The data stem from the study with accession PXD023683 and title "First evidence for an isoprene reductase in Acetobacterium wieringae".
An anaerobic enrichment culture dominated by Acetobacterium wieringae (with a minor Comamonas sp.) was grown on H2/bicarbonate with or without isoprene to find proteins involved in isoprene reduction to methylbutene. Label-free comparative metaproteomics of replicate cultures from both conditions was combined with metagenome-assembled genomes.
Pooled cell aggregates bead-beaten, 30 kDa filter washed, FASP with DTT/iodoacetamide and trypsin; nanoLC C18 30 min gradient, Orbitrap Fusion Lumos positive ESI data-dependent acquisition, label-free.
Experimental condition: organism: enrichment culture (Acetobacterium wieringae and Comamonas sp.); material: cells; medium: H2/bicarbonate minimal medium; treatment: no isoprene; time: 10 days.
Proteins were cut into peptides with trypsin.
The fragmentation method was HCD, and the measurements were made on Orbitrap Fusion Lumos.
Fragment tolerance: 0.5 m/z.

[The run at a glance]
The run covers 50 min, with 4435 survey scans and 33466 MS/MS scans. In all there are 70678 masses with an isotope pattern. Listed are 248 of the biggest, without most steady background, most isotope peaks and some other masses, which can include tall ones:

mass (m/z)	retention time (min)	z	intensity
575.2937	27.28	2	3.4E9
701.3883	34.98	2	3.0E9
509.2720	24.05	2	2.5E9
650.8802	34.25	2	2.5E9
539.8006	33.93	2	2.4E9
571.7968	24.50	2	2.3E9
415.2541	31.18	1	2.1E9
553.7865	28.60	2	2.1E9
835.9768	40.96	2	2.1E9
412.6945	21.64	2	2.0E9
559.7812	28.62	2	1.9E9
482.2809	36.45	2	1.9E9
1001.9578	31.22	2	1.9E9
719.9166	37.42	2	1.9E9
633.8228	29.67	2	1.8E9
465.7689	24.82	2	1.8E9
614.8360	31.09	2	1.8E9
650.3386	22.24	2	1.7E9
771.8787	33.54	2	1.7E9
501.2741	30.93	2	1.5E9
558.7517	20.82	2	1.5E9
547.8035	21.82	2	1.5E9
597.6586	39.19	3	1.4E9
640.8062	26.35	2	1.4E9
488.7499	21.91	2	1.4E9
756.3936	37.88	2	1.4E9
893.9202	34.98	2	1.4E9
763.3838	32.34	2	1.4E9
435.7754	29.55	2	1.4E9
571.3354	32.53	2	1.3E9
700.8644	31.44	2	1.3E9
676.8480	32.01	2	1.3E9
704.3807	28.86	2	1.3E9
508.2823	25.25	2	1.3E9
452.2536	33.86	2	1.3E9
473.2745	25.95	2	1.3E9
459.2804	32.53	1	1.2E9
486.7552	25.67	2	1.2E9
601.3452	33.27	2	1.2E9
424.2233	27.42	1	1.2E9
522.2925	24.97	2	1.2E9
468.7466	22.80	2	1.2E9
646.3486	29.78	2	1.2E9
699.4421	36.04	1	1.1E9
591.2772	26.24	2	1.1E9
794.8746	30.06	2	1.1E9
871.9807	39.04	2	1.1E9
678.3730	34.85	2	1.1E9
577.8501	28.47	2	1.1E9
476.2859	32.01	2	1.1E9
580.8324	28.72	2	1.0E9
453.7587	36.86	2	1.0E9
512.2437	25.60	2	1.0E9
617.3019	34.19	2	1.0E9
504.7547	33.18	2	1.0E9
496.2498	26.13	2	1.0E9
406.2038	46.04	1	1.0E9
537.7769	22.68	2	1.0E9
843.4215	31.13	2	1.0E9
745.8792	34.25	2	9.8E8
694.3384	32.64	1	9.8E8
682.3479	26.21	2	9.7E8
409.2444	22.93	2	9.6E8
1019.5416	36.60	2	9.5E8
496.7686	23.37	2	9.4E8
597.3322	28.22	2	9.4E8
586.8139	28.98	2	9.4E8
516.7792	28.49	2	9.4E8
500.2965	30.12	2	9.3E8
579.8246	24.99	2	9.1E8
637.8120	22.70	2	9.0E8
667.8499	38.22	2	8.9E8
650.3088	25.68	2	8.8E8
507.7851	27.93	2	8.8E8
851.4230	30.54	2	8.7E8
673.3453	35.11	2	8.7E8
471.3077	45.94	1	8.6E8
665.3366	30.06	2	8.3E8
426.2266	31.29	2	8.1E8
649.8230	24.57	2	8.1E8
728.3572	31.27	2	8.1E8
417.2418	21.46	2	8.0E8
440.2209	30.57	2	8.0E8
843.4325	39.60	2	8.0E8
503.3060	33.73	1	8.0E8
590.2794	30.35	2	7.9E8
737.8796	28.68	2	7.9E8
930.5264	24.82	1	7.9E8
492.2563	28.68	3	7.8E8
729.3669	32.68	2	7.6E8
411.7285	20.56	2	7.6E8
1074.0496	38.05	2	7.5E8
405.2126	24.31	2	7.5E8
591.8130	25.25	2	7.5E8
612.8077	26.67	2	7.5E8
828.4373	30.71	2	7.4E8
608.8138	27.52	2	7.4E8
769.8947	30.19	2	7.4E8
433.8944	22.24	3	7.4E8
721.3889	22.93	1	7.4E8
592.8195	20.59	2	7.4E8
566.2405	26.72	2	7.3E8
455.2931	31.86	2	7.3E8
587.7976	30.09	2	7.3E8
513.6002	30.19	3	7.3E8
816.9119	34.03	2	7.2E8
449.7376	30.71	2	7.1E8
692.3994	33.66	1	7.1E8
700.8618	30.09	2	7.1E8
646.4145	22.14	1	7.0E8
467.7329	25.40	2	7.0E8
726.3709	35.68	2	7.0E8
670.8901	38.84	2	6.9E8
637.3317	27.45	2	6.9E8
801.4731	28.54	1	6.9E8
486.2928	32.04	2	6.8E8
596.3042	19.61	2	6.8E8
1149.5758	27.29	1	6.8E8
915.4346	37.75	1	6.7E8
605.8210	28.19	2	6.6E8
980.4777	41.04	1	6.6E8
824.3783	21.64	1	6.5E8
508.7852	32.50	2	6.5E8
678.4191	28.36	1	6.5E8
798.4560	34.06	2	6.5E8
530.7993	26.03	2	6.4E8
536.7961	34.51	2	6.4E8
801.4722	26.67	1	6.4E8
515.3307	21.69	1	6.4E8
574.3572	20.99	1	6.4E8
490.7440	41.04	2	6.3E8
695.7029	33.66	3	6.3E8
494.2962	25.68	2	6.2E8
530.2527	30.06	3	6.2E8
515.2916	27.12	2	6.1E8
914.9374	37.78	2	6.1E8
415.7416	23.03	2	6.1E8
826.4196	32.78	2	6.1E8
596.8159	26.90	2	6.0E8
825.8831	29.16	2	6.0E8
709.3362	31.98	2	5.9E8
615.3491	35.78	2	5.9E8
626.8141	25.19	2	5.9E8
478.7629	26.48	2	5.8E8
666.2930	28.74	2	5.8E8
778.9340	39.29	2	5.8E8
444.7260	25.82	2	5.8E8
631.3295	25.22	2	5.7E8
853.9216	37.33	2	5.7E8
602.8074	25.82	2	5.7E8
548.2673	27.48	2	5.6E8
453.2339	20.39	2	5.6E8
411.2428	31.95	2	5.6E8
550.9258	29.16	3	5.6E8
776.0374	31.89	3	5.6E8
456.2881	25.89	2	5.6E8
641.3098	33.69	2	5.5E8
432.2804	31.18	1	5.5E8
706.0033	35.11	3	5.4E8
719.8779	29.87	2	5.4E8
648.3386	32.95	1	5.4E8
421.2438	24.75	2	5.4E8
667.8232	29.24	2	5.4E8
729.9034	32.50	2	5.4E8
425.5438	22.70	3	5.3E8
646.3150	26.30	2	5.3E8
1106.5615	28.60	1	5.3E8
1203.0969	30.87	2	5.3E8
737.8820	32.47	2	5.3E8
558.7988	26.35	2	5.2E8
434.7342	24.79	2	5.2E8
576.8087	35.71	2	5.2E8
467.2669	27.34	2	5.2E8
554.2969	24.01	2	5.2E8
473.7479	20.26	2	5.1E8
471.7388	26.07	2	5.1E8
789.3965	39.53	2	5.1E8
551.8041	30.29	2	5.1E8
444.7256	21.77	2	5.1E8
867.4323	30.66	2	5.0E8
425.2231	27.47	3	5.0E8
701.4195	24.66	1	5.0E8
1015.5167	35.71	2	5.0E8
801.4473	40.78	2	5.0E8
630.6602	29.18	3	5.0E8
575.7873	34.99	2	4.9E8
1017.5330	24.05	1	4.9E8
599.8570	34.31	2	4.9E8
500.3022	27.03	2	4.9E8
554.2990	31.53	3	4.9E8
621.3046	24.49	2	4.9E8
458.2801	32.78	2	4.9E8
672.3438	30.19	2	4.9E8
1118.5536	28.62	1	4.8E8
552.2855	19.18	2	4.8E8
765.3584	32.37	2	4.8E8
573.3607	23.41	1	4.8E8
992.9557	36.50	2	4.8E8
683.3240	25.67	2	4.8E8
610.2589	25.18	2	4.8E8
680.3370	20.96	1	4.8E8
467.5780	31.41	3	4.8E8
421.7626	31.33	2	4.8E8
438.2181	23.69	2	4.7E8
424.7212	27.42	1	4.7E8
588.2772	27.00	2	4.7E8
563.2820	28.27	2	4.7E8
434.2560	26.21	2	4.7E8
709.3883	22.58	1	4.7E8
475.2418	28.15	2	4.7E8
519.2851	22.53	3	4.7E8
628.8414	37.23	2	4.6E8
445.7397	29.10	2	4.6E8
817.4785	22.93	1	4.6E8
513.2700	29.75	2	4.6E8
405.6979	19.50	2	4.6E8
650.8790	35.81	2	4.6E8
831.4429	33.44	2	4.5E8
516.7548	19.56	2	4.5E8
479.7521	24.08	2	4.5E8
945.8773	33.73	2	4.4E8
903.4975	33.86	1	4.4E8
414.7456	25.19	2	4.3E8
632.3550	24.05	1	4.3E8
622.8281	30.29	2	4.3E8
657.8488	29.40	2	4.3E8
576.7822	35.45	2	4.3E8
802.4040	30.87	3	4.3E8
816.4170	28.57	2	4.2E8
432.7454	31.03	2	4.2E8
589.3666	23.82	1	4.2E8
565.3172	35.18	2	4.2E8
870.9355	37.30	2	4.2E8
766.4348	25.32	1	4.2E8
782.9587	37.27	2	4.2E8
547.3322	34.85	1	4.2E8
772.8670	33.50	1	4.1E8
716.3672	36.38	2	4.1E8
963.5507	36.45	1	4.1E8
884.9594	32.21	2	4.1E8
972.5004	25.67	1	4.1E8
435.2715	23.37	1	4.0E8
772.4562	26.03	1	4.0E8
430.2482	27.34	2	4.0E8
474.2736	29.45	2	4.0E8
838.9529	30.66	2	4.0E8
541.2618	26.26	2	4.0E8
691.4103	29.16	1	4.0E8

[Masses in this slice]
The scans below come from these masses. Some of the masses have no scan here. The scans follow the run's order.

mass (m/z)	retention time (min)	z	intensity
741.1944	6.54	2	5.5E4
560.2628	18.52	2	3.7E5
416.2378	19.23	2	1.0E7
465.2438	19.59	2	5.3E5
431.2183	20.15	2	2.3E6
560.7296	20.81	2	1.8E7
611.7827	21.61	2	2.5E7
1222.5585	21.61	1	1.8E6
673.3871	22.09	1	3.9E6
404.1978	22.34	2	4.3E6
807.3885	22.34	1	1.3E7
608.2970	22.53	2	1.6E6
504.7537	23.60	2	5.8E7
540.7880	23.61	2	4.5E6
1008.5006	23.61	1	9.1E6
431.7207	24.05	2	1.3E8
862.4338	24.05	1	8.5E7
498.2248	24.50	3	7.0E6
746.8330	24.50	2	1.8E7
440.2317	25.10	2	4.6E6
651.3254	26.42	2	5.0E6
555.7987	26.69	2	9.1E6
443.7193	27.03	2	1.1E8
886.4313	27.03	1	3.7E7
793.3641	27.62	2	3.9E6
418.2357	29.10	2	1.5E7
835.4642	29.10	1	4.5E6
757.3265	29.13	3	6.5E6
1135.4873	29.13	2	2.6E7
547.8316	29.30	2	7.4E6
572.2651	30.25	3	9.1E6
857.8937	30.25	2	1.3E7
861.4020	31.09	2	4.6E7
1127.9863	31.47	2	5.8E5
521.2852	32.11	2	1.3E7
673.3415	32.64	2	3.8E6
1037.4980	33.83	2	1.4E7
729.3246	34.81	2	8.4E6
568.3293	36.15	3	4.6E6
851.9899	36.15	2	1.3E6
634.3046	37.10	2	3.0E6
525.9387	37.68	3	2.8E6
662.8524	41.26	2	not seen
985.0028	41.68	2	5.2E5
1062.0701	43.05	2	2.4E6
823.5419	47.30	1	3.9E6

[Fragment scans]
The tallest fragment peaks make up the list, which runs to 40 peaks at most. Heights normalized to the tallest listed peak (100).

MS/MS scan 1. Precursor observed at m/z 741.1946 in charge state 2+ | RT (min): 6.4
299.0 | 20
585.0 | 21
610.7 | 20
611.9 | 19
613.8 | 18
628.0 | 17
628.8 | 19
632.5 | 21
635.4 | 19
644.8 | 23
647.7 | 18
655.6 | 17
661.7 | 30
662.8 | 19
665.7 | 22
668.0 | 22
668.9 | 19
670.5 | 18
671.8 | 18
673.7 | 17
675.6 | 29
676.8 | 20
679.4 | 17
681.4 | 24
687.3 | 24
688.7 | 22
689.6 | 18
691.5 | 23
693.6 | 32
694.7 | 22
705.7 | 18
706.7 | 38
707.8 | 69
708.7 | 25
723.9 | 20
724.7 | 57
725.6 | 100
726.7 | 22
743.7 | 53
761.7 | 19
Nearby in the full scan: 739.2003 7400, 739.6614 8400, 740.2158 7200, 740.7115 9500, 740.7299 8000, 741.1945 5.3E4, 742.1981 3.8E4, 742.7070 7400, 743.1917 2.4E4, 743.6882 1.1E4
Leading candidate: unassigned

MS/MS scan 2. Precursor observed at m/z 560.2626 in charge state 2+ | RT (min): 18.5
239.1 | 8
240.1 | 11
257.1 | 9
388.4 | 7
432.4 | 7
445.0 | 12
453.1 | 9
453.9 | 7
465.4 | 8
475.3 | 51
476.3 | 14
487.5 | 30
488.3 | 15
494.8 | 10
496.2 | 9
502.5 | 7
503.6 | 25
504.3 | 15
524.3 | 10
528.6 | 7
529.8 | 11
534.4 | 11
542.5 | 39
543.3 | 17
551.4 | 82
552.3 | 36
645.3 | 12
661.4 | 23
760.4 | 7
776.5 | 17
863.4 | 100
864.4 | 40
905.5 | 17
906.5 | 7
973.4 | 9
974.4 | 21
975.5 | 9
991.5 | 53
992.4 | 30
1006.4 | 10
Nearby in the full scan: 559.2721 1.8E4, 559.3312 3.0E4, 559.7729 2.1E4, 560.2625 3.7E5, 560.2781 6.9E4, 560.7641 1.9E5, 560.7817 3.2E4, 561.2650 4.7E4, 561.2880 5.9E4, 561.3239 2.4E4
Leading candidate: KQSDADHYR (prob. 0.99)
Matched peaks: 239.1 = b2-H2O; 240.1 = b2-NH3; 257.1 = b2; 432.4 = y7 2+; 475.3 = y3; 476.3 = y3 isotope; 496.2 = y8 2+; 551.4 = prec-H2O 2+; 645.3 = b6; 661.4 = y5; 776.5 = y6; 863.4 = y7; 864.4 = y7 isotope; 973.4 = y8-H2O; 974.4 = y8-NH3; 975.5 = y8-NH3 isotope; 991.5 = y8; 992.4 = y8 isotope

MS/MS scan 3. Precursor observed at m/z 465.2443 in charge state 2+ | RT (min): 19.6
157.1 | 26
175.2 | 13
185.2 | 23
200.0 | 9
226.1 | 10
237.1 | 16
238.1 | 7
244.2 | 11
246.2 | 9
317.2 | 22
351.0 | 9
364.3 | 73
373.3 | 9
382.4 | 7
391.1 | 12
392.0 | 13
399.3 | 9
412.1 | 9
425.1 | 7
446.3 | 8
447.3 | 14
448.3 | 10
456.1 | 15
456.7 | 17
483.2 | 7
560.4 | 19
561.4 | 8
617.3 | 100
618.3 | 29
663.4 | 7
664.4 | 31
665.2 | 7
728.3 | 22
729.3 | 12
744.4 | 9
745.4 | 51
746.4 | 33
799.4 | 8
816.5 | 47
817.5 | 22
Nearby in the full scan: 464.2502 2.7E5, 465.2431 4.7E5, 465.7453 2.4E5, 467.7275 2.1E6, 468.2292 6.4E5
Leading candidate: IAQGGGEAAR (prob. 0.99)
Matched peaks: 157.1 = y1-H2O or a2; 175.2 = y1; 185.2 = b2; 246.2 = y2; 317.2 = y3; 364.3 = y8-H2O 2+; 373.3 = y8 2+; 399.3 = a5; 446.3 = y4; 560.4 = y6; 561.4 = y6 isotope; 617.3 = y7; 618.3 = y7 isotope; 745.4 = y8; 799.4 = y9-NH3; 816.5 = y9; 817.5 = y9 isotope

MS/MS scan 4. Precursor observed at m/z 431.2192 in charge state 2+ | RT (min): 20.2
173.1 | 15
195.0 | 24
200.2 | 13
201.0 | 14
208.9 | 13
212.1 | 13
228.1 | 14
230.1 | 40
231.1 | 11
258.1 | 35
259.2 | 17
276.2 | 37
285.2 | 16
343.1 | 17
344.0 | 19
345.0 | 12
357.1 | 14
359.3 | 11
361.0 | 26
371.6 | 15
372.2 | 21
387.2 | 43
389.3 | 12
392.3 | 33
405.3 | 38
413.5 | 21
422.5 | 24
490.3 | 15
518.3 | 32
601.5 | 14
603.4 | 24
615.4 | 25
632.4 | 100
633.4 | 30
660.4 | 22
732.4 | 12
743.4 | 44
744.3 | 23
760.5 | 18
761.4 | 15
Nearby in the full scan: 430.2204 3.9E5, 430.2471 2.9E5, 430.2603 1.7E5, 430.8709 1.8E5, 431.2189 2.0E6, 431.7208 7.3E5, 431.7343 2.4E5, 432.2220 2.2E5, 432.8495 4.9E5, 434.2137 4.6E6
Leading candidate: TQNIEEK (prob. 0.80)
Matched peaks: 212.1 = b2-H2O; 230.1 = b2; 258.1 = y2-H2O; 276.2 = y2; 387.2 = y3-H2O; 405.3 = y3; 422.5 = prec-H2O 2+; 518.3 = y4; 615.4 = y5-NH3; 632.4 = y5; 633.4 = y5 isotope; 743.4 = y6-NH3; 744.3 = y6-NH3 isotope; 760.5 = y6

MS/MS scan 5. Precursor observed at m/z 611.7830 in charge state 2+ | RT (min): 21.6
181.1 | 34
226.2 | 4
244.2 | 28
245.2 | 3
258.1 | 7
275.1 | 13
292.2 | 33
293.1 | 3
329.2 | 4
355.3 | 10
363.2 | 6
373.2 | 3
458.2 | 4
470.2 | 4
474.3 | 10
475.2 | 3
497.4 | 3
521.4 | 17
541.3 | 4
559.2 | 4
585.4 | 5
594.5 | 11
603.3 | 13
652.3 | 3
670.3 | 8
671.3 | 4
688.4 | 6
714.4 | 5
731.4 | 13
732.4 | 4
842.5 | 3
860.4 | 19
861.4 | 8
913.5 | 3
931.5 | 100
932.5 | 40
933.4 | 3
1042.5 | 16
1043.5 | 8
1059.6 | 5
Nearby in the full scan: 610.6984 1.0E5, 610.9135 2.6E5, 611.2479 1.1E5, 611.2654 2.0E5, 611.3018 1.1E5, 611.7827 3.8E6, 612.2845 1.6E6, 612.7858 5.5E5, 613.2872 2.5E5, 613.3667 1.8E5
Leading candidate: YQAEQETEPK (prob. 0.99)
Matched peaks: 226.2 = y2-H2O; 244.2 = y2; 275.1 = b2-NH3; 292.2 = b2; 355.3 = y3-H2O; 363.2 = b3; 373.2 = y3; 474.3 = y4; 521.4 = y9-H2O 2+; 585.4 = y5-H2O; 714.4 = y6-NH3; 731.4 = y6; 842.5 = y7-H2O; 860.4 = y7; 861.4 = y7 isotope; 913.5 = y8-H2O; 931.5 = y8; 932.5 = y8 isotope; 1042.5 = y9-NH3; 1043.5 = y9-NH3 isotope

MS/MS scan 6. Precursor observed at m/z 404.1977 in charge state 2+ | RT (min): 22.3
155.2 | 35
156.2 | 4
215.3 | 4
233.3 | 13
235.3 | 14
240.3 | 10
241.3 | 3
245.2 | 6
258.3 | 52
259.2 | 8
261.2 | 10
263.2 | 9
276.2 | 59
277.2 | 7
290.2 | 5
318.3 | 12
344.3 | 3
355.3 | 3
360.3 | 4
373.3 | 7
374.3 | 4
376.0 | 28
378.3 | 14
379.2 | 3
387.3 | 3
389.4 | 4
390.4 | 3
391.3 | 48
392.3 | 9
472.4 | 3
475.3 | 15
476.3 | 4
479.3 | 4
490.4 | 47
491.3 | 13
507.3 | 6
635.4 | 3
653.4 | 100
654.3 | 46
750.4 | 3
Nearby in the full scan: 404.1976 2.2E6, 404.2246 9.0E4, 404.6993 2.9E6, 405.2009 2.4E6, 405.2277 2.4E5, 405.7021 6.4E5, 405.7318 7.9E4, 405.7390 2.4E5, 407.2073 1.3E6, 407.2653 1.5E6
Leading candidate: GPYVDEK (prob. 0.99)
Matched peaks: 155.2 = b2; 258.3 = y2-H2O; 276.2 = y2; 290.2 = a3; 318.3 = b3; 373.3 = y3-H2O; 376.0 = y6 2+; 389.4 = a4; 391.3 = y3; 392.3 = y3 isotope; 472.4 = y4-H2O; 490.4 = y4; 491.3 = y4 isotope; 635.4 = y5-H2O; 653.4 = y5; 654.3 = y5 isotope; 750.4 = y6

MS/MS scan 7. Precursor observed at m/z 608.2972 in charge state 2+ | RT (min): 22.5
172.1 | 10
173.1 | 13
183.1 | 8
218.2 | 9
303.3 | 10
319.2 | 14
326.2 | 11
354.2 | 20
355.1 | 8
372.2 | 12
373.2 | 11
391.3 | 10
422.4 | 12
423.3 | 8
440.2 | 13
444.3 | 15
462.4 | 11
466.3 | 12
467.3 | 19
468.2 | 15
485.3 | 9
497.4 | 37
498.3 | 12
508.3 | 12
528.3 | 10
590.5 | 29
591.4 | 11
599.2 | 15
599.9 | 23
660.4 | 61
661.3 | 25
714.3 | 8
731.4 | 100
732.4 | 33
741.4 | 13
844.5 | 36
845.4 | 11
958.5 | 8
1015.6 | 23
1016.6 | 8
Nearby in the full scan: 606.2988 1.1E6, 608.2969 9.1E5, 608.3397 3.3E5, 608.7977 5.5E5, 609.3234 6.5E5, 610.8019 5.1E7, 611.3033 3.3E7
Leading candidate: EAGNLAYGHQR (prob. 0.99)
Matched peaks: 173.1 = a2; 183.1 = b2-H2O; 303.3 = y2; 354.2 = b4-H2O; 372.2 = b4; 440.2 = y3; 467.3 = b5-H2O; 485.3 = b5; 497.4 = y4; 498.3 = y4 isotope; 508.3 = y9 2+; 528.3 = a6; 599.2 = prec-H2O 2+; 660.4 = y5; 661.3 = y5 isotope; 714.3 = y6-NH3; 731.4 = y6; 732.4 = y6 isotope; 844.5 = y7; 845.4 = y7 isotope; 958.5 = y8; 1015.6 = y9; 1016.6 = y9 isotope

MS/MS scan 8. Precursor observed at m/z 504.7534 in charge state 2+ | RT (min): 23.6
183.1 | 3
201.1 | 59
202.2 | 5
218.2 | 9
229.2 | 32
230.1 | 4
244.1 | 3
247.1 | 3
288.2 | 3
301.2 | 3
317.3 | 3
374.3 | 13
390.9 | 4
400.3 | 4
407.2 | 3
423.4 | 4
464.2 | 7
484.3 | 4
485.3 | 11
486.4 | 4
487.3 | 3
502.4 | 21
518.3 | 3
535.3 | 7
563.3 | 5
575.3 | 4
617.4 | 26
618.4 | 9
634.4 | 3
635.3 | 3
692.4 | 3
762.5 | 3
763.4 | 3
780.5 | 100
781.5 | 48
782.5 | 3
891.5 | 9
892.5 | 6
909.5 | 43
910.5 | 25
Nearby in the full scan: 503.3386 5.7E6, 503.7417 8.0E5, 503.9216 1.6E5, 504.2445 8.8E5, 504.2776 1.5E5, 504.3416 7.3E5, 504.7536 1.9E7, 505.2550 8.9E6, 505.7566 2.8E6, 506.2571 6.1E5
Leading candidate: VEYDQGVAK (prob. 0.99)
Matched peaks: 201.1 = a2; 218.2 = y2; 229.2 = b2; 317.3 = y3; 374.3 = y4; 390.9 = y7 2+; 484.3 = y5-H2O; 485.3 = y5-NH3; 486.4 = y5-NH3 isotope; 502.4 = y5; 617.4 = y6; 618.4 = y6 isotope; 635.3 = b5; 692.4 = b6; 762.5 = y7-H2O; 780.5 = y7; 781.5 = y7 isotope; 891.5 = y8-H2O; 909.5 = y8; 910.5 = y8 isotope

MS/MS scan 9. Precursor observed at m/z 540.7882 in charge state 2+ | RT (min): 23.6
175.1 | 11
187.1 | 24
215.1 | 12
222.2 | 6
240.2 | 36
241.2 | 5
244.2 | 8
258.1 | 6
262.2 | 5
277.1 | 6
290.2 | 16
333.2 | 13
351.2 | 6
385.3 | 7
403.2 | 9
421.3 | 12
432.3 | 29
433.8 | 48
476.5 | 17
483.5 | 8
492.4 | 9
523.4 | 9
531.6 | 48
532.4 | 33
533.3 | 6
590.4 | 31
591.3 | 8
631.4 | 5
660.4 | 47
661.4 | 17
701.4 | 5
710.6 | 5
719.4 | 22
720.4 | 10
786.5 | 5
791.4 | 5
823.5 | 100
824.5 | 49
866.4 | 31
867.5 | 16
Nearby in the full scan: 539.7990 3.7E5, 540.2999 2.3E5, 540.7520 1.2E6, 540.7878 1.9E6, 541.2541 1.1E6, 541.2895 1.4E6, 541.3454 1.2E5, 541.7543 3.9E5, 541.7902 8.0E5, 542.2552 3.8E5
Leading candidate: EKYEVVASR (prob. 0.99)
Matched peaks: 175.1 = y1; 240.2 = b2-H2O; 244.2 = y2-H2O; 258.1 = b2; 262.2 = y2; 333.2 = y3; 403.2 = b3-H2O; 421.3 = b3; 432.3 = y4; 476.5 = y8 2+; 631.4 = b5-H2O; 660.4 = y6; 661.4 = y6 isotope; 791.4 = a7; 823.5 = y7; 824.5 = y7 isotope

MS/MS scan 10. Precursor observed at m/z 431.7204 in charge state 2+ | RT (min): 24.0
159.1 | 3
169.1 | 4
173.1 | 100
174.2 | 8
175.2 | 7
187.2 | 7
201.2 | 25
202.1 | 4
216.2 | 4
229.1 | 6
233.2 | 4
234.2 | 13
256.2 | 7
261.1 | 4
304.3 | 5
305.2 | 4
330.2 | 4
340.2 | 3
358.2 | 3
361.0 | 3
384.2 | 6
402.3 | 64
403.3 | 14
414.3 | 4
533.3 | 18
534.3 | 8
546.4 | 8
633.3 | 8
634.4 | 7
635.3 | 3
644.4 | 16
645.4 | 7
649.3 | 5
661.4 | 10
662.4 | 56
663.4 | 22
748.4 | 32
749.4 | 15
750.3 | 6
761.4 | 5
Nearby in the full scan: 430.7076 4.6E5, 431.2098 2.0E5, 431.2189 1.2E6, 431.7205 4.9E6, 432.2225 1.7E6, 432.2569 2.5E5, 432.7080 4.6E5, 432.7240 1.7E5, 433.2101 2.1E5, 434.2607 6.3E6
Leading candidate: TVEMPASK (prob. 0.99)
Matched peaks: 173.1 = a2; 201.2 = b2; 216.2 = y2-H2O; 234.2 = y2; 305.2 = y3; 330.2 = b3; 384.2 = y4-H2O; 402.3 = y4; 403.3 = y4 isotope; 533.3 = y5; 534.3 = y5 isotope; 644.4 = y6-H2O; 662.4 = y6; 663.4 = y6 isotope; 761.4 = y7

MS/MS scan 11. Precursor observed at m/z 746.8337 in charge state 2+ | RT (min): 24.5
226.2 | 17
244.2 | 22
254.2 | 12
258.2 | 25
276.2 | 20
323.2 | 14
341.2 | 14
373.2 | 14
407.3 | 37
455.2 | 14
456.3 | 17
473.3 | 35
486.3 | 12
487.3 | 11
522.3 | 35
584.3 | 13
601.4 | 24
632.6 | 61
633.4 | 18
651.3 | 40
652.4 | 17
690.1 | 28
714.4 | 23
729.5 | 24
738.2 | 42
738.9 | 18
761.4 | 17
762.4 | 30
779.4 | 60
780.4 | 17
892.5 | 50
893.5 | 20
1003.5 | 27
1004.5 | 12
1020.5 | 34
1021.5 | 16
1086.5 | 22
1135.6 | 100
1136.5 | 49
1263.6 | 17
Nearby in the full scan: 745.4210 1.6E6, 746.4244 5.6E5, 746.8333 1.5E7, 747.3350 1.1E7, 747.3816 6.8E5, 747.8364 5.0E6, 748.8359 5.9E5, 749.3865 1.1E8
Leading candidate: NDKDQIQEDMEK (prob. 0.99)
Matched peaks: 258.2 = y2-H2O; 276.2 = y2; 341.2 = b3-NH3; 407.3 = y3; 455.2 = b4-H2O; 456.3 = b4-NH3; 473.3 = b4; 486.3 = b8 2+; 522.3 = y4; 584.3 = b5-NH3; 601.4 = b5; 632.6 = y10 2+; 651.3 = y5; 652.4 = y5 isotope; 690.1 = y11 2+; 714.4 = b6; 738.2 = prec-H2O 2+; 761.4 = y6-H2O; 762.4 = y6-NH3; 779.4 = y6; 780.4 = y6 isotope; 892.5 = y7; 893.5 = y7 isotope; 1003.5 = y8-NH3; 1004.5 = y8-NH3 isotope; 1020.5 = y8; 1021.5 = y8 isotope; 1086.5 = b9; 1135.6 = y9; 1136.5 = y9 isotope; 1263.6 = y10

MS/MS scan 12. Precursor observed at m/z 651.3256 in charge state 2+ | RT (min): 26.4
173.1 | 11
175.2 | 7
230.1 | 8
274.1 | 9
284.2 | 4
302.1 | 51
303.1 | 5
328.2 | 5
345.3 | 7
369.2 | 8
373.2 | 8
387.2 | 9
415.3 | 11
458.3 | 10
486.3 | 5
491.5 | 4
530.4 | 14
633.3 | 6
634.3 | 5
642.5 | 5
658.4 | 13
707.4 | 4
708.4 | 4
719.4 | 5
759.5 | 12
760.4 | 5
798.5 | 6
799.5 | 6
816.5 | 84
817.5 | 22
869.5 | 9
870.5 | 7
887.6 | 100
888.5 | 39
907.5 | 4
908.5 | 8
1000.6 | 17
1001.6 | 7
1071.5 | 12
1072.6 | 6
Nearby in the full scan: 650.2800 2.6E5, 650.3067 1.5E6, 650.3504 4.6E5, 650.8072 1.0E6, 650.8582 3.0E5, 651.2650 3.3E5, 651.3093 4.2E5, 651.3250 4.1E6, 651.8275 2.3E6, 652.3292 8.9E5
Leading candidate: N(+0.98)GEIAGTQGQGLR (prob. 0.98)
Matched peaks: 173.1 = b2; 175.2 = y1; 274.1 = a3; 284.2 = b3-H2O; 302.1 = b3; 328.2 = y3-NH3; 345.3 = y3; 387.2 = a4; 415.3 = b4; 458.3 = a5; 486.3 = b5; 530.4 = y5; 642.5 = prec-H2O 2+; 658.4 = y6; 759.5 = y7; 760.4 = y7 isotope; 798.5 = y8-H2O; 816.5 = y8; 817.5 = y8 isotope; 869.5 = y9-H2O; 887.6 = y9; 888.5 = y9 isotope; 1000.6 = y10; 1001.6 = y10 isotope

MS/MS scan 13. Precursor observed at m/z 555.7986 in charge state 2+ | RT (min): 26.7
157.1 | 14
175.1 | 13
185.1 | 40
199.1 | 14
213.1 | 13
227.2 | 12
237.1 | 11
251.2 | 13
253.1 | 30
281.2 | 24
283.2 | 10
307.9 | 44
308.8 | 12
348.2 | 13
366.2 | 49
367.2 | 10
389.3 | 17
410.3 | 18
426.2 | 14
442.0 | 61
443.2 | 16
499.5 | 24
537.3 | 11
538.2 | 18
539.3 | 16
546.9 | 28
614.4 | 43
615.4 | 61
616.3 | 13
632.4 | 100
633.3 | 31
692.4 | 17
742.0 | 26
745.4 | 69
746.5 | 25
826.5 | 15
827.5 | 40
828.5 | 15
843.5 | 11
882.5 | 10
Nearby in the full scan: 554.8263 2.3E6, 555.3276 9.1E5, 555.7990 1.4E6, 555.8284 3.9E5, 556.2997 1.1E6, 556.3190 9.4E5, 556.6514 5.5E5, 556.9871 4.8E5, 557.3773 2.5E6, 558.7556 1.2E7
Leading candidate: LDHLGADTIR (prob. 0.99)
Matched peaks: 157.1 = y1-H2O; 175.1 = y1; 348.2 = b3-H2O; 366.2 = b3; 367.2 = b3 isotope; 389.3 = y3; 442.0 = y8 2+; 499.5 = y9 2+; 546.9 = prec-H2O 2+; 632.4 = y6; 633.3 = y6 isotope; 745.4 = y7; 746.5 = y7 isotope; 882.5 = y8

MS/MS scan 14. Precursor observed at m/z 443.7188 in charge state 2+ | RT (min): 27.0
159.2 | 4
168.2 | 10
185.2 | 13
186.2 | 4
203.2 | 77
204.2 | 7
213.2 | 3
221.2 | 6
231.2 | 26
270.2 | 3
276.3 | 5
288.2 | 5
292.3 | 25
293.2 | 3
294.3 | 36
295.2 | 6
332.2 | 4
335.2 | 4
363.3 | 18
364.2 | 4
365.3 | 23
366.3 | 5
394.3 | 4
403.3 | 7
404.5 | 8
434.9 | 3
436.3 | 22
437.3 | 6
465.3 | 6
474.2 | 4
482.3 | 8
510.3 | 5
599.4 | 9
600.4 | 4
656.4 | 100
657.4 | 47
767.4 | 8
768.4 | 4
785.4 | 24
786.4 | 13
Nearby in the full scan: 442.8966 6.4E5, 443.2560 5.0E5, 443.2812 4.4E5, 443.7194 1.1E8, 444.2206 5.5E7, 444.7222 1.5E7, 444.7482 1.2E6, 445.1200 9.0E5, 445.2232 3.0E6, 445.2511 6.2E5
Leading candidate: TEGYAAFK (prob. 0.99)
Matched peaks: 203.2 = a2; 213.2 = b2-H2O; 231.2 = b2; 270.2 = b3-H2O; 276.3 = y2-H2O; 288.2 = b3; 294.3 = y2; 365.3 = y3; 366.3 = y3 isotope; 434.9 = prec-H2O 2+; 436.3 = y4; 437.3 = y4 isotope; 599.4 = y5; 600.4 = y5 isotope; 656.4 = y6; 657.4 = y6 isotope; 767.4 = y7-H2O; 785.4 = y7; 786.4 = y7 isotope

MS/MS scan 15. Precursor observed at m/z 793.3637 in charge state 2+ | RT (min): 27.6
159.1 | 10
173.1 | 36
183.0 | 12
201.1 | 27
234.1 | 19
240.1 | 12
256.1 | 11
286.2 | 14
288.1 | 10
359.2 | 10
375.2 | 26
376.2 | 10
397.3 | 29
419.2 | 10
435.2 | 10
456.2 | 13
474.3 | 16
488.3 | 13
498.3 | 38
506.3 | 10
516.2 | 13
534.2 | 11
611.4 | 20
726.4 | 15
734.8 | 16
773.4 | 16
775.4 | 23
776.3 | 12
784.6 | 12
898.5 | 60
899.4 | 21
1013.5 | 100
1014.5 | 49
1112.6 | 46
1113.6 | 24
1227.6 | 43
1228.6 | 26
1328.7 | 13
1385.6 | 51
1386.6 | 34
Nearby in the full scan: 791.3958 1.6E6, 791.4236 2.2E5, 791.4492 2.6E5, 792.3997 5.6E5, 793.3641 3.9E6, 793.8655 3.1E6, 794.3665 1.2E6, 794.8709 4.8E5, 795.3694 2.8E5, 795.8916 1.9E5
Leading candidate: VTGTDVDGDDLTYSK (prob. 0.99)
Matched peaks: 173.1 = a2; 183.0 = b2-H2O; 201.1 = b2; 234.1 = y2; 240.1 = b3-H2O; 359.2 = b4; 397.3 = y3; 456.2 = b5-H2O; 474.3 = b5; 498.3 = y4; 611.4 = y5; 726.4 = y6; 784.6 = prec-H2O 2+; 898.5 = y8; 899.4 = y8 isotope; 1013.5 = y9; 1014.5 = y9 isotope; 1112.6 = y10; 1113.6 = y10 isotope; 1227.6 = y11; 1228.6 = y11 isotope; 1328.7 = y12; 1385.6 = y13; 1386.6 = y13 isotope

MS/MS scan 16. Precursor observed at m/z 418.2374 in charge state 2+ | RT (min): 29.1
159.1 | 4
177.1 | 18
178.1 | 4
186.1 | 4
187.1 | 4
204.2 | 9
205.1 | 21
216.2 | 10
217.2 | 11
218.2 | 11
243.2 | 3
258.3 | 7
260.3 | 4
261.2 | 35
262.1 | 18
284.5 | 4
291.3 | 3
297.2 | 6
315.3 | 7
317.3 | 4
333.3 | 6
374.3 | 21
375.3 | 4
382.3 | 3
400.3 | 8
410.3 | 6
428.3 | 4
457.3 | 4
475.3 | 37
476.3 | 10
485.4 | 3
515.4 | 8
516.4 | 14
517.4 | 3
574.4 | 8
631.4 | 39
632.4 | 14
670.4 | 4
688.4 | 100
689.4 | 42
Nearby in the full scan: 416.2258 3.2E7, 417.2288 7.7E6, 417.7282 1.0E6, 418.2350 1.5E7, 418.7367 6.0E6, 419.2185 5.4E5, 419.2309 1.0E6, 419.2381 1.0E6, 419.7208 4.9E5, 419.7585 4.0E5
Leading candidate: FGGVTLGGK (prob. 0.99)
Matched peaks: 177.1 = a2; 186.1 = y2-H2O; 204.2 = y2; 205.1 = b2; 243.2 = y3-H2O; 261.2 = y3; 262.1 = b3; 333.3 = a4; 374.3 = y4; 375.3 = y4 isotope; 457.3 = y5-H2O; 475.3 = y5; 476.3 = y5 isotope; 574.4 = y6; 631.4 = y7; 632.4 = b7; 670.4 = y8-H2O; 688.4 = y8

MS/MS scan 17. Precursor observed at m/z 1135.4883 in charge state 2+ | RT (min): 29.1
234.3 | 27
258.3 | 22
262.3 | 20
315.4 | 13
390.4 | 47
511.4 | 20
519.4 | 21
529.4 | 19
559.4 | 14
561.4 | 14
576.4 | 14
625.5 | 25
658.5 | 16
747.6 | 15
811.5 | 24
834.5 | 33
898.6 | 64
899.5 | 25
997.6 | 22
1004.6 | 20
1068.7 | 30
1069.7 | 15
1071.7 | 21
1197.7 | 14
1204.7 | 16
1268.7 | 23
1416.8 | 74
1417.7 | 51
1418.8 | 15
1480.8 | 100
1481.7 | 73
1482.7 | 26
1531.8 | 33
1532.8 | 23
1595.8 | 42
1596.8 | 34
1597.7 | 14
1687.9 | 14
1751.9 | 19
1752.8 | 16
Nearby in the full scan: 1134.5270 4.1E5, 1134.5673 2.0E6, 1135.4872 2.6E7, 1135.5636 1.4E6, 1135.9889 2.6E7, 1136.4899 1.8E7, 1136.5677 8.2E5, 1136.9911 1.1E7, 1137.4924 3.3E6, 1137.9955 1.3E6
Leading candidate: NFQEGVDPDAEAVSGETM(+15.99)TEK (prob. 0.99)
Matched peaks: 234.3 = a2; 258.3 = y2-H2O; 262.3 = b2; 390.4 = b3; 519.4 = b4; 559.4 = b5-NH3; 576.4 = b5; 625.5 = y5; 658.5 = b6-NH3; 811.5 = y7; 898.6 = y8; 899.5 = y8 isotope; 997.6 = y9; 1068.7 = y10; 1069.7 = y10 isotope; 1197.7 = y11; 1268.7 = y12; 1480.8 = y14; 1481.7 = y14 isotope; 1595.8 = y15; 1596.8 = y15 isotope; 1751.9 = y17; 1752.8 = y17 isotope

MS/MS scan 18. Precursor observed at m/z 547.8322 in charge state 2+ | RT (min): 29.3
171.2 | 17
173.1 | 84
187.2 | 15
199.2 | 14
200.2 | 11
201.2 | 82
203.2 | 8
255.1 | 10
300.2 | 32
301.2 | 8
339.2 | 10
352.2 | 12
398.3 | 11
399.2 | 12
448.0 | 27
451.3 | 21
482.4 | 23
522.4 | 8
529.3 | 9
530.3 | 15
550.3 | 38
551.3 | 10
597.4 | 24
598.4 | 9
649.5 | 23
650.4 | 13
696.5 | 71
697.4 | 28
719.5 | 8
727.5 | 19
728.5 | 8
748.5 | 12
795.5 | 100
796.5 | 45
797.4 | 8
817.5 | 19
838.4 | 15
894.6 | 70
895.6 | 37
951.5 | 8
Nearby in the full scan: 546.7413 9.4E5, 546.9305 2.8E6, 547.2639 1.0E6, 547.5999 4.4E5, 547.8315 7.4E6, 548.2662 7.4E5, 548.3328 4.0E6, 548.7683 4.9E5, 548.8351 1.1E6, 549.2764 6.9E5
Leading candidate: SLVVVDHVVK (prob. 0.99)
Matched peaks: 173.1 = a2; 201.2 = b2; 300.2 = b3; 398.3 = y7 2+; 399.2 = b4; 448.0 = y8 2+; 482.4 = y4; 597.4 = y5; 598.4 = y5 isotope; 696.5 = y6; 697.4 = y6 isotope; 795.5 = y7; 796.5 = y7 isotope; 894.6 = y8; 895.6 = y8 isotope

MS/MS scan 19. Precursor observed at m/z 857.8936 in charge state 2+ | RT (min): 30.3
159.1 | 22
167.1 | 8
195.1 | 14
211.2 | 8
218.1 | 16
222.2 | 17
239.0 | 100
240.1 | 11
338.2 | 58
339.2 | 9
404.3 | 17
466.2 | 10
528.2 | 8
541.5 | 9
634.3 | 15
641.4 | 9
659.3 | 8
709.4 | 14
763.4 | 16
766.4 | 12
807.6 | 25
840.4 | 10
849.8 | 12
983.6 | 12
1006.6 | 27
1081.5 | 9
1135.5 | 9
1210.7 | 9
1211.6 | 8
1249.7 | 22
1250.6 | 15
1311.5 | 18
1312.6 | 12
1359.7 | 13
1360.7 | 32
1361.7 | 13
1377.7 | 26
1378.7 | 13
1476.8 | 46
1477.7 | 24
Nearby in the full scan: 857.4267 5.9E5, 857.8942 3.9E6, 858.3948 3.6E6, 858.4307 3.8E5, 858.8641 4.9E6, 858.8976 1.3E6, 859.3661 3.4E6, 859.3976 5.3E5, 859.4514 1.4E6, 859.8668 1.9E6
Leading candidate: THVQNEGWETEWAK (prob. 0.99)
Matched peaks: 159.1 = imm(W); 211.2 = a2; 218.1 = y2; 222.2 = b2-NH3; 239.0 = b2; 338.2 = b3; 404.3 = y3; 466.2 = b4; 541.5 = b9 2+; 634.3 = y5; 709.4 = b6; 763.4 = y6; 766.4 = b7; 807.6 = y13 2+; 1006.6 = y8; 1081.5 = b9; 1135.5 = y9; 1249.7 = y10; 1250.6 = y10 isotope; 1311.5 = b11; 1312.6 = b11 isotope; 1359.7 = y11-H2O; 1360.7 = y11-NH3; 1361.7 = y11-NH3 isotope; 1377.7 = y11; 1378.7 = y11 isotope; 1476.8 = y12; 1477.7 = y12 isotope

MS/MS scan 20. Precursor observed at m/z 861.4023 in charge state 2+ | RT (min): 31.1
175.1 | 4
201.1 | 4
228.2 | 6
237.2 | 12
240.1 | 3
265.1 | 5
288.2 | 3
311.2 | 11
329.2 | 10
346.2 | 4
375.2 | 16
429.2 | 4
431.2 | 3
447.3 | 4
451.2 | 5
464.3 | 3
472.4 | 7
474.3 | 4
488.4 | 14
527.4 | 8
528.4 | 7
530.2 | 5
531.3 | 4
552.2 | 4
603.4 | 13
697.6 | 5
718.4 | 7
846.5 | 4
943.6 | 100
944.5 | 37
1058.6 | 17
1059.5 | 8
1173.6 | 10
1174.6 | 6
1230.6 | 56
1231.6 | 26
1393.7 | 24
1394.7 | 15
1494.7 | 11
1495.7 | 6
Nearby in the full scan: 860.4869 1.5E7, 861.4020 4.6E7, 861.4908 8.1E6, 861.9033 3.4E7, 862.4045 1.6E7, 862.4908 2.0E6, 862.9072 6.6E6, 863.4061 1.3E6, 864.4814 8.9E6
Leading candidate: AGVTYGDDPQDDISIR (prob. 0.99)
Matched peaks: 175.1 = y1; 228.2 = b3; 288.2 = y2; 311.2 = b4-H2O; 329.2 = b4; 375.2 = y3; 464.3 = a5; 472.4 = y8 2+; 474.3 = b5-H2O; 488.4 = y4; 603.4 = y5; 697.6 = y12 2+; 718.4 = y6; 846.5 = y7; 943.6 = y8; 944.5 = y8 isotope; 1058.6 = y9; 1059.5 = y9 isotope; 1173.6 = y10; 1174.6 = y10 isotope; 1230.6 = y11; 1231.6 = y11 isotope; 1393.7 = y12; 1394.7 = y12 isotope; 1494.7 = y13; 1495.7 = y13 isotope

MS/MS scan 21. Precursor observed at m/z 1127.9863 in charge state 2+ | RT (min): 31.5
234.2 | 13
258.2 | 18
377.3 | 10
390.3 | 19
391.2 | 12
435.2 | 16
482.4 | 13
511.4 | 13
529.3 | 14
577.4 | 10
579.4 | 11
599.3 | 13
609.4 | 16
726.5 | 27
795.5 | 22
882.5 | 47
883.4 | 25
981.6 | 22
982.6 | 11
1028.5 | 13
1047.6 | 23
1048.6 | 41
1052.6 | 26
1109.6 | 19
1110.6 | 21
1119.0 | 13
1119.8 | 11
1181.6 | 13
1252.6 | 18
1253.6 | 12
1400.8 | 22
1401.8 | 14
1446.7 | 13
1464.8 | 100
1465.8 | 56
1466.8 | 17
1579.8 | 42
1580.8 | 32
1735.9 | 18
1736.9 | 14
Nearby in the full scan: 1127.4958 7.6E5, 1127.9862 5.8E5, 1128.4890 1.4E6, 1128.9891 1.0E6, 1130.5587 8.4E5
Leading candidate: N(+0.98)FQEGVDPDAEAVSGETMTEK (prob. 0.85) / NFQ(+0.98)EGVDPDAEAVSGETMTEK (prob. 0.10)
The peaks do not settle the modification site.
Matched peaks, taking the likeliest candidate: 258.2 = y2-H2O; 377.3 = y3; 391.2 = b3; 577.4 = b5; 609.4 = y5; 795.5 = y7; 882.5 = y8; 883.4 = y8 isotope; 981.6 = y9; 982.6 = y9 isotope; 1052.6 = y10; 1119.0 = prec-H2O 2+; 1181.6 = y11; 1252.6 = y12; 1253.6 = y12 isotope; 1446.7 = y14-H2O; 1464.8 = y14; 1465.8 = y14 isotope; 1579.8 = y15; 1580.8 = y15 isotope; 1735.9 = y17; 1736.9 = y17 isotope

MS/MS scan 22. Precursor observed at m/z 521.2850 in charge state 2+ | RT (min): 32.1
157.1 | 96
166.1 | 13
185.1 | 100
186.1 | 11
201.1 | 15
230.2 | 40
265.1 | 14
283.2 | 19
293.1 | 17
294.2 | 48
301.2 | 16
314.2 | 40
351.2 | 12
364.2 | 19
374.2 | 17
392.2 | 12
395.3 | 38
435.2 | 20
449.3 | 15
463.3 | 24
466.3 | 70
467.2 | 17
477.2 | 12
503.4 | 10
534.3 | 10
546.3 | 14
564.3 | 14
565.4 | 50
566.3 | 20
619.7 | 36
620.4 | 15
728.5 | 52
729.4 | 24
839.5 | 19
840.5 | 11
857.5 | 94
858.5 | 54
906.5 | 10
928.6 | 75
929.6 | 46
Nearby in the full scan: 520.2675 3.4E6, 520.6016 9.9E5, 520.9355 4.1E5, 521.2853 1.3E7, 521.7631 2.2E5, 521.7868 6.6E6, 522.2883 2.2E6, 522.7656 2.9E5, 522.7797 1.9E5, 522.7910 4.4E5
Leading candidate: LAEYVATKF (prob. 0.99)
Matched peaks: 157.1 = a2; 166.1 = y1; 185.1 = b2; 283.2 = y5 2+; 294.2 = y2; 314.2 = b3; 395.3 = y3; 449.3 = y4-NH3 or a4; 466.3 = y4; 467.2 = y4 isotope; 477.2 = b4; 565.4 = y5; 566.3 = y5 isotope; 728.5 = y6; 729.4 = y6 isotope; 839.5 = y7-H2O; 857.5 = y7; 858.5 = y7 isotope; 928.6 = y8; 929.6 = y8 isotope

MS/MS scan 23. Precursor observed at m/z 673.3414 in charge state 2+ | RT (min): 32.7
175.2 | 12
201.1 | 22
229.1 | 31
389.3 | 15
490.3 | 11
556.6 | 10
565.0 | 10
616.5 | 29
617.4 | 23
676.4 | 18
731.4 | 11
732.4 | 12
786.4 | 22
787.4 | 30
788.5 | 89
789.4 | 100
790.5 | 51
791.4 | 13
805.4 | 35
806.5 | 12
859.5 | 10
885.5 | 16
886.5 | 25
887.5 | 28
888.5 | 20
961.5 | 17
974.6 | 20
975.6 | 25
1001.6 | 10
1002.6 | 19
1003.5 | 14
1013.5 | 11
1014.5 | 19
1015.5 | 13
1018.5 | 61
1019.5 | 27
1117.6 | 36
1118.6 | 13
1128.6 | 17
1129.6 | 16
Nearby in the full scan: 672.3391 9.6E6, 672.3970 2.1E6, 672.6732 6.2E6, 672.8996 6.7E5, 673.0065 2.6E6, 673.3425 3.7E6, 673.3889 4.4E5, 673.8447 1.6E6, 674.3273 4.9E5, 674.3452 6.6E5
Leading candidate: VEVGGVEADMAIR (prob. 0.99)
Matched peaks: 175.2 = y1; 201.1 = a2; 229.1 = b2; 490.3 = y4; 676.4 = y6; 787.4 = y7-H2O; 805.4 = y7; 806.5 = y7 isotope; 886.5 = y8-H2O; 887.5 = y8-NH3; 888.5 = y8-NH3 isotope; 961.5 = y9; 1001.6 = y10-NH3; 1018.5 = y10; 1019.5 = y10 isotope; 1117.6 = y11; 1118.6 = y11 isotope

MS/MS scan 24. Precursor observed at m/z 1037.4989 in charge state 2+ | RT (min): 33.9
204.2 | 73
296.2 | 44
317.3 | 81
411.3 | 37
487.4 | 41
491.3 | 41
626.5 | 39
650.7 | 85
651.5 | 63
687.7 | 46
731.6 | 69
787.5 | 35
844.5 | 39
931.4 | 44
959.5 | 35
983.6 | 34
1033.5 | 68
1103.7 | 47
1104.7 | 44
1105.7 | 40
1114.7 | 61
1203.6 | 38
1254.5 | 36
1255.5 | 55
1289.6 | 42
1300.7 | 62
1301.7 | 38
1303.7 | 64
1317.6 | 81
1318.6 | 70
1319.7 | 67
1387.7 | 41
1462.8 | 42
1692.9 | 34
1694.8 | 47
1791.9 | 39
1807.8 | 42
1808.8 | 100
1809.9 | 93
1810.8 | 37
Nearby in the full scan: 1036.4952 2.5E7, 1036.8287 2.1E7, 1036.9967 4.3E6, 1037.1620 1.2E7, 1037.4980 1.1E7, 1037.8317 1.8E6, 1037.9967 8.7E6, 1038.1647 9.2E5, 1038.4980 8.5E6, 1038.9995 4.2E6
Leading candidate: FGMFEPIHGSAPDIANQNK with an M+1 precursor (prob. 0.45) / LDDVKEGSDNAGAGLEELNK (prob. 0.05)
More than one peptide fits the precursor and some of the fragments.
Matched peaks, taking the likeliest candidate: 626.5 = y12 2+; 687.7 = y6; 731.6 = y14 2+; 959.5 = b8; 1103.7 = b10; 1114.7 = y11

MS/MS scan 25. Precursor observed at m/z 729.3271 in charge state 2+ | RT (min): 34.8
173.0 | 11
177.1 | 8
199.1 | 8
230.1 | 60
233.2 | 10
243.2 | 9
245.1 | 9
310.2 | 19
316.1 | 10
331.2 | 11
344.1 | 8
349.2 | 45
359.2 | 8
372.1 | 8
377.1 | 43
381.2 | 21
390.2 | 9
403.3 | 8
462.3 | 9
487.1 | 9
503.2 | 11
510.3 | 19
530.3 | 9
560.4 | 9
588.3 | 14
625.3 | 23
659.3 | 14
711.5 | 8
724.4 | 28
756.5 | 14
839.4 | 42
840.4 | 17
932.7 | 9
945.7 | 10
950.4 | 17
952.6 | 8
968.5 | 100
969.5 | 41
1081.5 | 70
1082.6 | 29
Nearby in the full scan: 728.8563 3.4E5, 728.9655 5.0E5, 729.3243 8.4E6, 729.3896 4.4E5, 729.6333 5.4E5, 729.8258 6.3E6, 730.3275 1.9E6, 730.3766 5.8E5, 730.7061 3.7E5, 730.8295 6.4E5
Leading candidate: DGGFIEDVDEAYK (prob. 0.99)
Matched peaks: 173.0 = b2; 230.1 = b3; 310.2 = y2; 349.2 = a4; 359.2 = b4-H2O; 377.1 = b4; 381.2 = y3; 462.3 = a5; 510.3 = y4; 625.3 = y5; 724.4 = y6; 839.4 = y7; 840.4 = y7 isotope; 950.4 = y8-H2O; 968.5 = y8; 969.5 = y8 isotope; 1081.5 = y9; 1082.6 = y9 isotope

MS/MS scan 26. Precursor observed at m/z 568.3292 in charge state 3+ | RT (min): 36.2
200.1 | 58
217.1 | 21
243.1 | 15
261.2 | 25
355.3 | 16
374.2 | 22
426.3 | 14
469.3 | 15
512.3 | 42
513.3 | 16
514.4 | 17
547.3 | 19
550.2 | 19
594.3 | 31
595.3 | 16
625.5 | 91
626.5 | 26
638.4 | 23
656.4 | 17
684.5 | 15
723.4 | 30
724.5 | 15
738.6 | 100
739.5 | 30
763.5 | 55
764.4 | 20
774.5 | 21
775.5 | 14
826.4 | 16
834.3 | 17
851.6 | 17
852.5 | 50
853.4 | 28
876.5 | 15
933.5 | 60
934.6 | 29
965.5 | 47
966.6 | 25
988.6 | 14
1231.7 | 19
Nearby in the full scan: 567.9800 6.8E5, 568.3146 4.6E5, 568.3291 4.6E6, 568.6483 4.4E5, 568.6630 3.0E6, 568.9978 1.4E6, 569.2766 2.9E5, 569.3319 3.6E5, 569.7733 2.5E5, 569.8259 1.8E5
Leading candidate: KAIAQILLEEGYINK (prob. 0.99)
Matched peaks: 200.1 = b2; 261.2 = y2; 374.2 = y3; 426.3 = b8 2+; 512.3 = b5; 513.3 = b5 isotope; 594.3 = y5; 595.3 = y5 isotope; 625.5 = b6; 626.5 = b6 isotope; 656.4 = b12-H2O 2+; 723.4 = y6; 724.5 = y6 isotope; 738.6 = b7; 739.5 = b7 isotope; 851.6 = b8; 852.5 = y7; 853.4 = y7 isotope; 965.5 = y8; 966.6 = y8 isotope

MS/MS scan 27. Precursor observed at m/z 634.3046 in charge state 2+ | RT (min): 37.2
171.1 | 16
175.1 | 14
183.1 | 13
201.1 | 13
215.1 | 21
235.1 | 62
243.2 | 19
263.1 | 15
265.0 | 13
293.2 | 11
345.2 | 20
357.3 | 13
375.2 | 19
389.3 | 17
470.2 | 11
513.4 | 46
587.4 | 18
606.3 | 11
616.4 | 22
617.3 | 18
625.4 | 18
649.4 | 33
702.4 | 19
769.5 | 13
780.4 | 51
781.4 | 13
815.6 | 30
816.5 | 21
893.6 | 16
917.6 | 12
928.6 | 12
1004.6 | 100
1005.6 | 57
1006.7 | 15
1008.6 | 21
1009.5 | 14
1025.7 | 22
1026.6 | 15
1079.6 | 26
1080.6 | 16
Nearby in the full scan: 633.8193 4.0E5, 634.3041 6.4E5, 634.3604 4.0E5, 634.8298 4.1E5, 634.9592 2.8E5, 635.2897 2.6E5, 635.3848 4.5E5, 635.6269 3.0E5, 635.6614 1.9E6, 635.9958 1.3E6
Leading candidate: TSADIMEMITR (prob. 0.99)
Matched peaks: 171.1 = b2-H2O; 175.1 = y1; 243.2 = b3-NH3; 357.3 = b4-H2O; 375.2 = b4; 389.3 = y3; 470.2 = b5-H2O; 625.4 = prec-H2O 2+; 649.4 = y5; 780.4 = y6; 781.4 = y6 isotope; 893.6 = y7; 1008.6 = y8; 1009.5 = y8 isotope; 1079.6 = y9; 1080.6 = y9 isotope

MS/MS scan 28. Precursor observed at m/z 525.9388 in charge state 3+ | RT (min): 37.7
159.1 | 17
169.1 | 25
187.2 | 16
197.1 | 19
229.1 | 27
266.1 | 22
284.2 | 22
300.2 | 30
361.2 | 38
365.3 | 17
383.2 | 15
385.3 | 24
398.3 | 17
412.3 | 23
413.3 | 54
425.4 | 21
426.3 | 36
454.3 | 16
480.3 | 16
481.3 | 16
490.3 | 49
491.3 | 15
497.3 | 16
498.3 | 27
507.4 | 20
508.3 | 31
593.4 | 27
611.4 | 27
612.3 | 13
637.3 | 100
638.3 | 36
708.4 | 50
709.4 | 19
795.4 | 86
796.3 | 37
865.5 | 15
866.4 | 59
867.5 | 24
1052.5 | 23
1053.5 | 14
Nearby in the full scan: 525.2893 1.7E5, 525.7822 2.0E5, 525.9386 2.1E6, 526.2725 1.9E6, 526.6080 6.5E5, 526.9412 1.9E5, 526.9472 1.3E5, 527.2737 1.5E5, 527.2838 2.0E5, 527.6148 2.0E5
Leading candidate: IDVPVSVASAFEGER (prob. 0.99)
Matched peaks: 229.1 = b2; 300.2 = a3; 361.2 = y3; 398.3 = y7 2+; 425.4 = b4; 490.3 = y4; 491.3 = y4 isotope; 593.4 = b6-H2O; 611.4 = b6; 612.3 = b6 isotope; 637.3 = y5; 638.3 = y5 isotope; 708.4 = y6; 709.4 = y6 isotope; 795.4 = y7; 796.3 = y7 isotope; 866.4 = y8; 867.5 = y8 isotope; 1052.5 = y10; 1053.5 = y10 isotope

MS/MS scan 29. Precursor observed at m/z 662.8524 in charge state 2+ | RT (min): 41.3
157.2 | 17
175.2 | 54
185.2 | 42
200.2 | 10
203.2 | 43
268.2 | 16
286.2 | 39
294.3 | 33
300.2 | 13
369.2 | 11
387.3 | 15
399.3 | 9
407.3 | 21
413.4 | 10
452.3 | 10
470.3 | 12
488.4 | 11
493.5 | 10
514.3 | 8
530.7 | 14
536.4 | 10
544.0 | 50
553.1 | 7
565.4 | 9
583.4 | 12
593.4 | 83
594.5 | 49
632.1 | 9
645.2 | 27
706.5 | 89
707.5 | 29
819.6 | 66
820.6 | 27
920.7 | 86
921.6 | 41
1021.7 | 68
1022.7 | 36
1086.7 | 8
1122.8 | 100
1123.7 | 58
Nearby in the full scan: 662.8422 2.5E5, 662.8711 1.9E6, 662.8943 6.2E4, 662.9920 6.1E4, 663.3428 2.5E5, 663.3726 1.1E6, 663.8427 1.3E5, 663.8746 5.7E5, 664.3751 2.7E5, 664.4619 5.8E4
Leading candidate: HNFDIAPLLER (prob. 0.30)
Matched peaks: 157.2 = y1-H2O; 175.2 = y1; 399.3 = b3; 514.3 = b4; 530.7 = y4; 1021.7 = b9; 1022.7 = b9 isotope

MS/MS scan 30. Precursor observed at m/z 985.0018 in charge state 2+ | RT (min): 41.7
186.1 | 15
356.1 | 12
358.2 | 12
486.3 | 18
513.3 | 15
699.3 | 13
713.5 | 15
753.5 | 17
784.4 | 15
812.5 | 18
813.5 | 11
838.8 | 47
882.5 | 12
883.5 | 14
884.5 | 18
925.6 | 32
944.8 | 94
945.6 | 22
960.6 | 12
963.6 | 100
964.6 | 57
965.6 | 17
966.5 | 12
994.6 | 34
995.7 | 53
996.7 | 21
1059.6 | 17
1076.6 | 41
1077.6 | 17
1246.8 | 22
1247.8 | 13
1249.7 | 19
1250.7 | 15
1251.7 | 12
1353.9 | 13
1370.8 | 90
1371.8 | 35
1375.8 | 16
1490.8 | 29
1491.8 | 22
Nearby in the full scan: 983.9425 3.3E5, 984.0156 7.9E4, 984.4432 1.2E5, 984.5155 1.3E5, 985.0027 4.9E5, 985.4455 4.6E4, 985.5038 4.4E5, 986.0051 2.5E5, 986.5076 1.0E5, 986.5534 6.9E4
Leading candidate: LQDELPDVVLSDIEMPR (prob. 0.90)
Matched peaks: 486.3 = b4; 882.5 = a8; 960.6 = y8; 1059.6 = y9; 1370.8 = y12; 1371.8 = y12 isotope

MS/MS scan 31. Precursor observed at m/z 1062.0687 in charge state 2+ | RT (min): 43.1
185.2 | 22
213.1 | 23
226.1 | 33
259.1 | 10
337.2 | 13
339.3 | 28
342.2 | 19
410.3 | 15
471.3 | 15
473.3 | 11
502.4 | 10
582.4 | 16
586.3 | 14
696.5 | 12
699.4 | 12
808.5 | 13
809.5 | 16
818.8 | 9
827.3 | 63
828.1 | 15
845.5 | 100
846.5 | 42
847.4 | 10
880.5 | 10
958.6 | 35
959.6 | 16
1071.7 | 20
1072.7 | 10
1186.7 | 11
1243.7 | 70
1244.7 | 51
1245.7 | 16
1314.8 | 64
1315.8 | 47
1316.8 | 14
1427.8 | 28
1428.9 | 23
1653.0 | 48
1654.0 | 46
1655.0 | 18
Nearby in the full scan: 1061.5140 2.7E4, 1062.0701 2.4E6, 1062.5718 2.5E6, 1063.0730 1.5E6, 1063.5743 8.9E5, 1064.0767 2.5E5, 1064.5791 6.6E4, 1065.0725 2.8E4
Leading candidate: VIEEPQLAGDILPMDELLK (prob. 0.99)
Matched peaks: 185.2 = a2; 213.1 = b2; 342.2 = b3; 471.3 = b4; 502.4 = y4; 696.5 = b6; 809.5 = b7; 827.3 = y15 2+; 845.5 = y7; 846.5 = y7 isotope; 880.5 = b8; 958.6 = y8; 959.6 = y8 isotope; 1071.7 = y9; 1072.7 = y9 isotope; 1186.7 = y10; 1243.7 = y11; 1244.7 = y11 isotope; 1314.8 = y12; 1315.8 = y12 isotope; 1427.8 = y13; 1428.9 = y13 isotope; 1653.0 = y15; 1654.0 = y15 isotope

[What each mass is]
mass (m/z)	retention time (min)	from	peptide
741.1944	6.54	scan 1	unknown
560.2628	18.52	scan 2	KQSDADHYR
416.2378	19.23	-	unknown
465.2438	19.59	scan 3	IAQGGGEAAR
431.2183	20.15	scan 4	TQNIEEK (uncertain)
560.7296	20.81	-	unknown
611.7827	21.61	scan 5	YQAEQETEPK
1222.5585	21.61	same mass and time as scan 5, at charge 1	YQAEQETEPK
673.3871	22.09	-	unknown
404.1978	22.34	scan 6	GPYVDEK
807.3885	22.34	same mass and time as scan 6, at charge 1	GPYVDEK
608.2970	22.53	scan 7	EAGNLAYGHQR
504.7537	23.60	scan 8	VEYDQGVAK
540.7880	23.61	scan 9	EKYEVVASR
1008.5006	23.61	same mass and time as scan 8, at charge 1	VEYDQGVAK
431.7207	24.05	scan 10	TVEMPASK
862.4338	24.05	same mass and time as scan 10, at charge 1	TVEMPASK
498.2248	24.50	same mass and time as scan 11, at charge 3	NDKDQIQEDMEK
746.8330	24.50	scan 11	NDKDQIQEDMEK
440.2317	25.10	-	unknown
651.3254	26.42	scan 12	N(+0.98)GEIAGTQGQGLR
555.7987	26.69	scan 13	LDHLGADTIR
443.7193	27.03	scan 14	TEGYAAFK
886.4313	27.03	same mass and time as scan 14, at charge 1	TEGYAAFK
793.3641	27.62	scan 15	VTGTDVDGDDLTYSK
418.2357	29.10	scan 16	FGGVTLGGK
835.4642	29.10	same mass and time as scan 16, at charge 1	FGGVTLGGK
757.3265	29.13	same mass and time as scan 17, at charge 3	NFQEGVDPDAEAVSGETM(+15.99)TEK
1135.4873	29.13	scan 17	NFQEGVDPDAEAVSGETM(+15.99)TEK
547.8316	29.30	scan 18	SLVVVDHVVK
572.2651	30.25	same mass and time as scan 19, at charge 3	THVQNEGWETEWAK
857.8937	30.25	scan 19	THVQNEGWETEWAK
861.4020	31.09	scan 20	AGVTYGDDPQDDISIR
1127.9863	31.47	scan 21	N(+0.98)FQEGVDPDAEAVSGETMTEK (site uncertain)
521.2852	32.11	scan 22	LAEYVATKF
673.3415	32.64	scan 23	VEVGGVEADMAIR
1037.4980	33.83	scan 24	FGMFEPIHGSAPDIANQNK with an M+1 precursor (only a guess)
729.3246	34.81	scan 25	DGGFIEDVDEAYK
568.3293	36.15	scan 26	KAIAQILLEEGYINK
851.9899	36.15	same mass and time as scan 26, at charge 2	KAIAQILLEEGYINK
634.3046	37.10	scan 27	TSADIMEMITR
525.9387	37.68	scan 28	IDVPVSVASAFEGER
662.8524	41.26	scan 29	HNFDIAPLLER (only a guess)
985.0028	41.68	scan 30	LQDELPDVVLSDIEMPR
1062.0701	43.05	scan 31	VIEEPQLAGDILPMDELLK
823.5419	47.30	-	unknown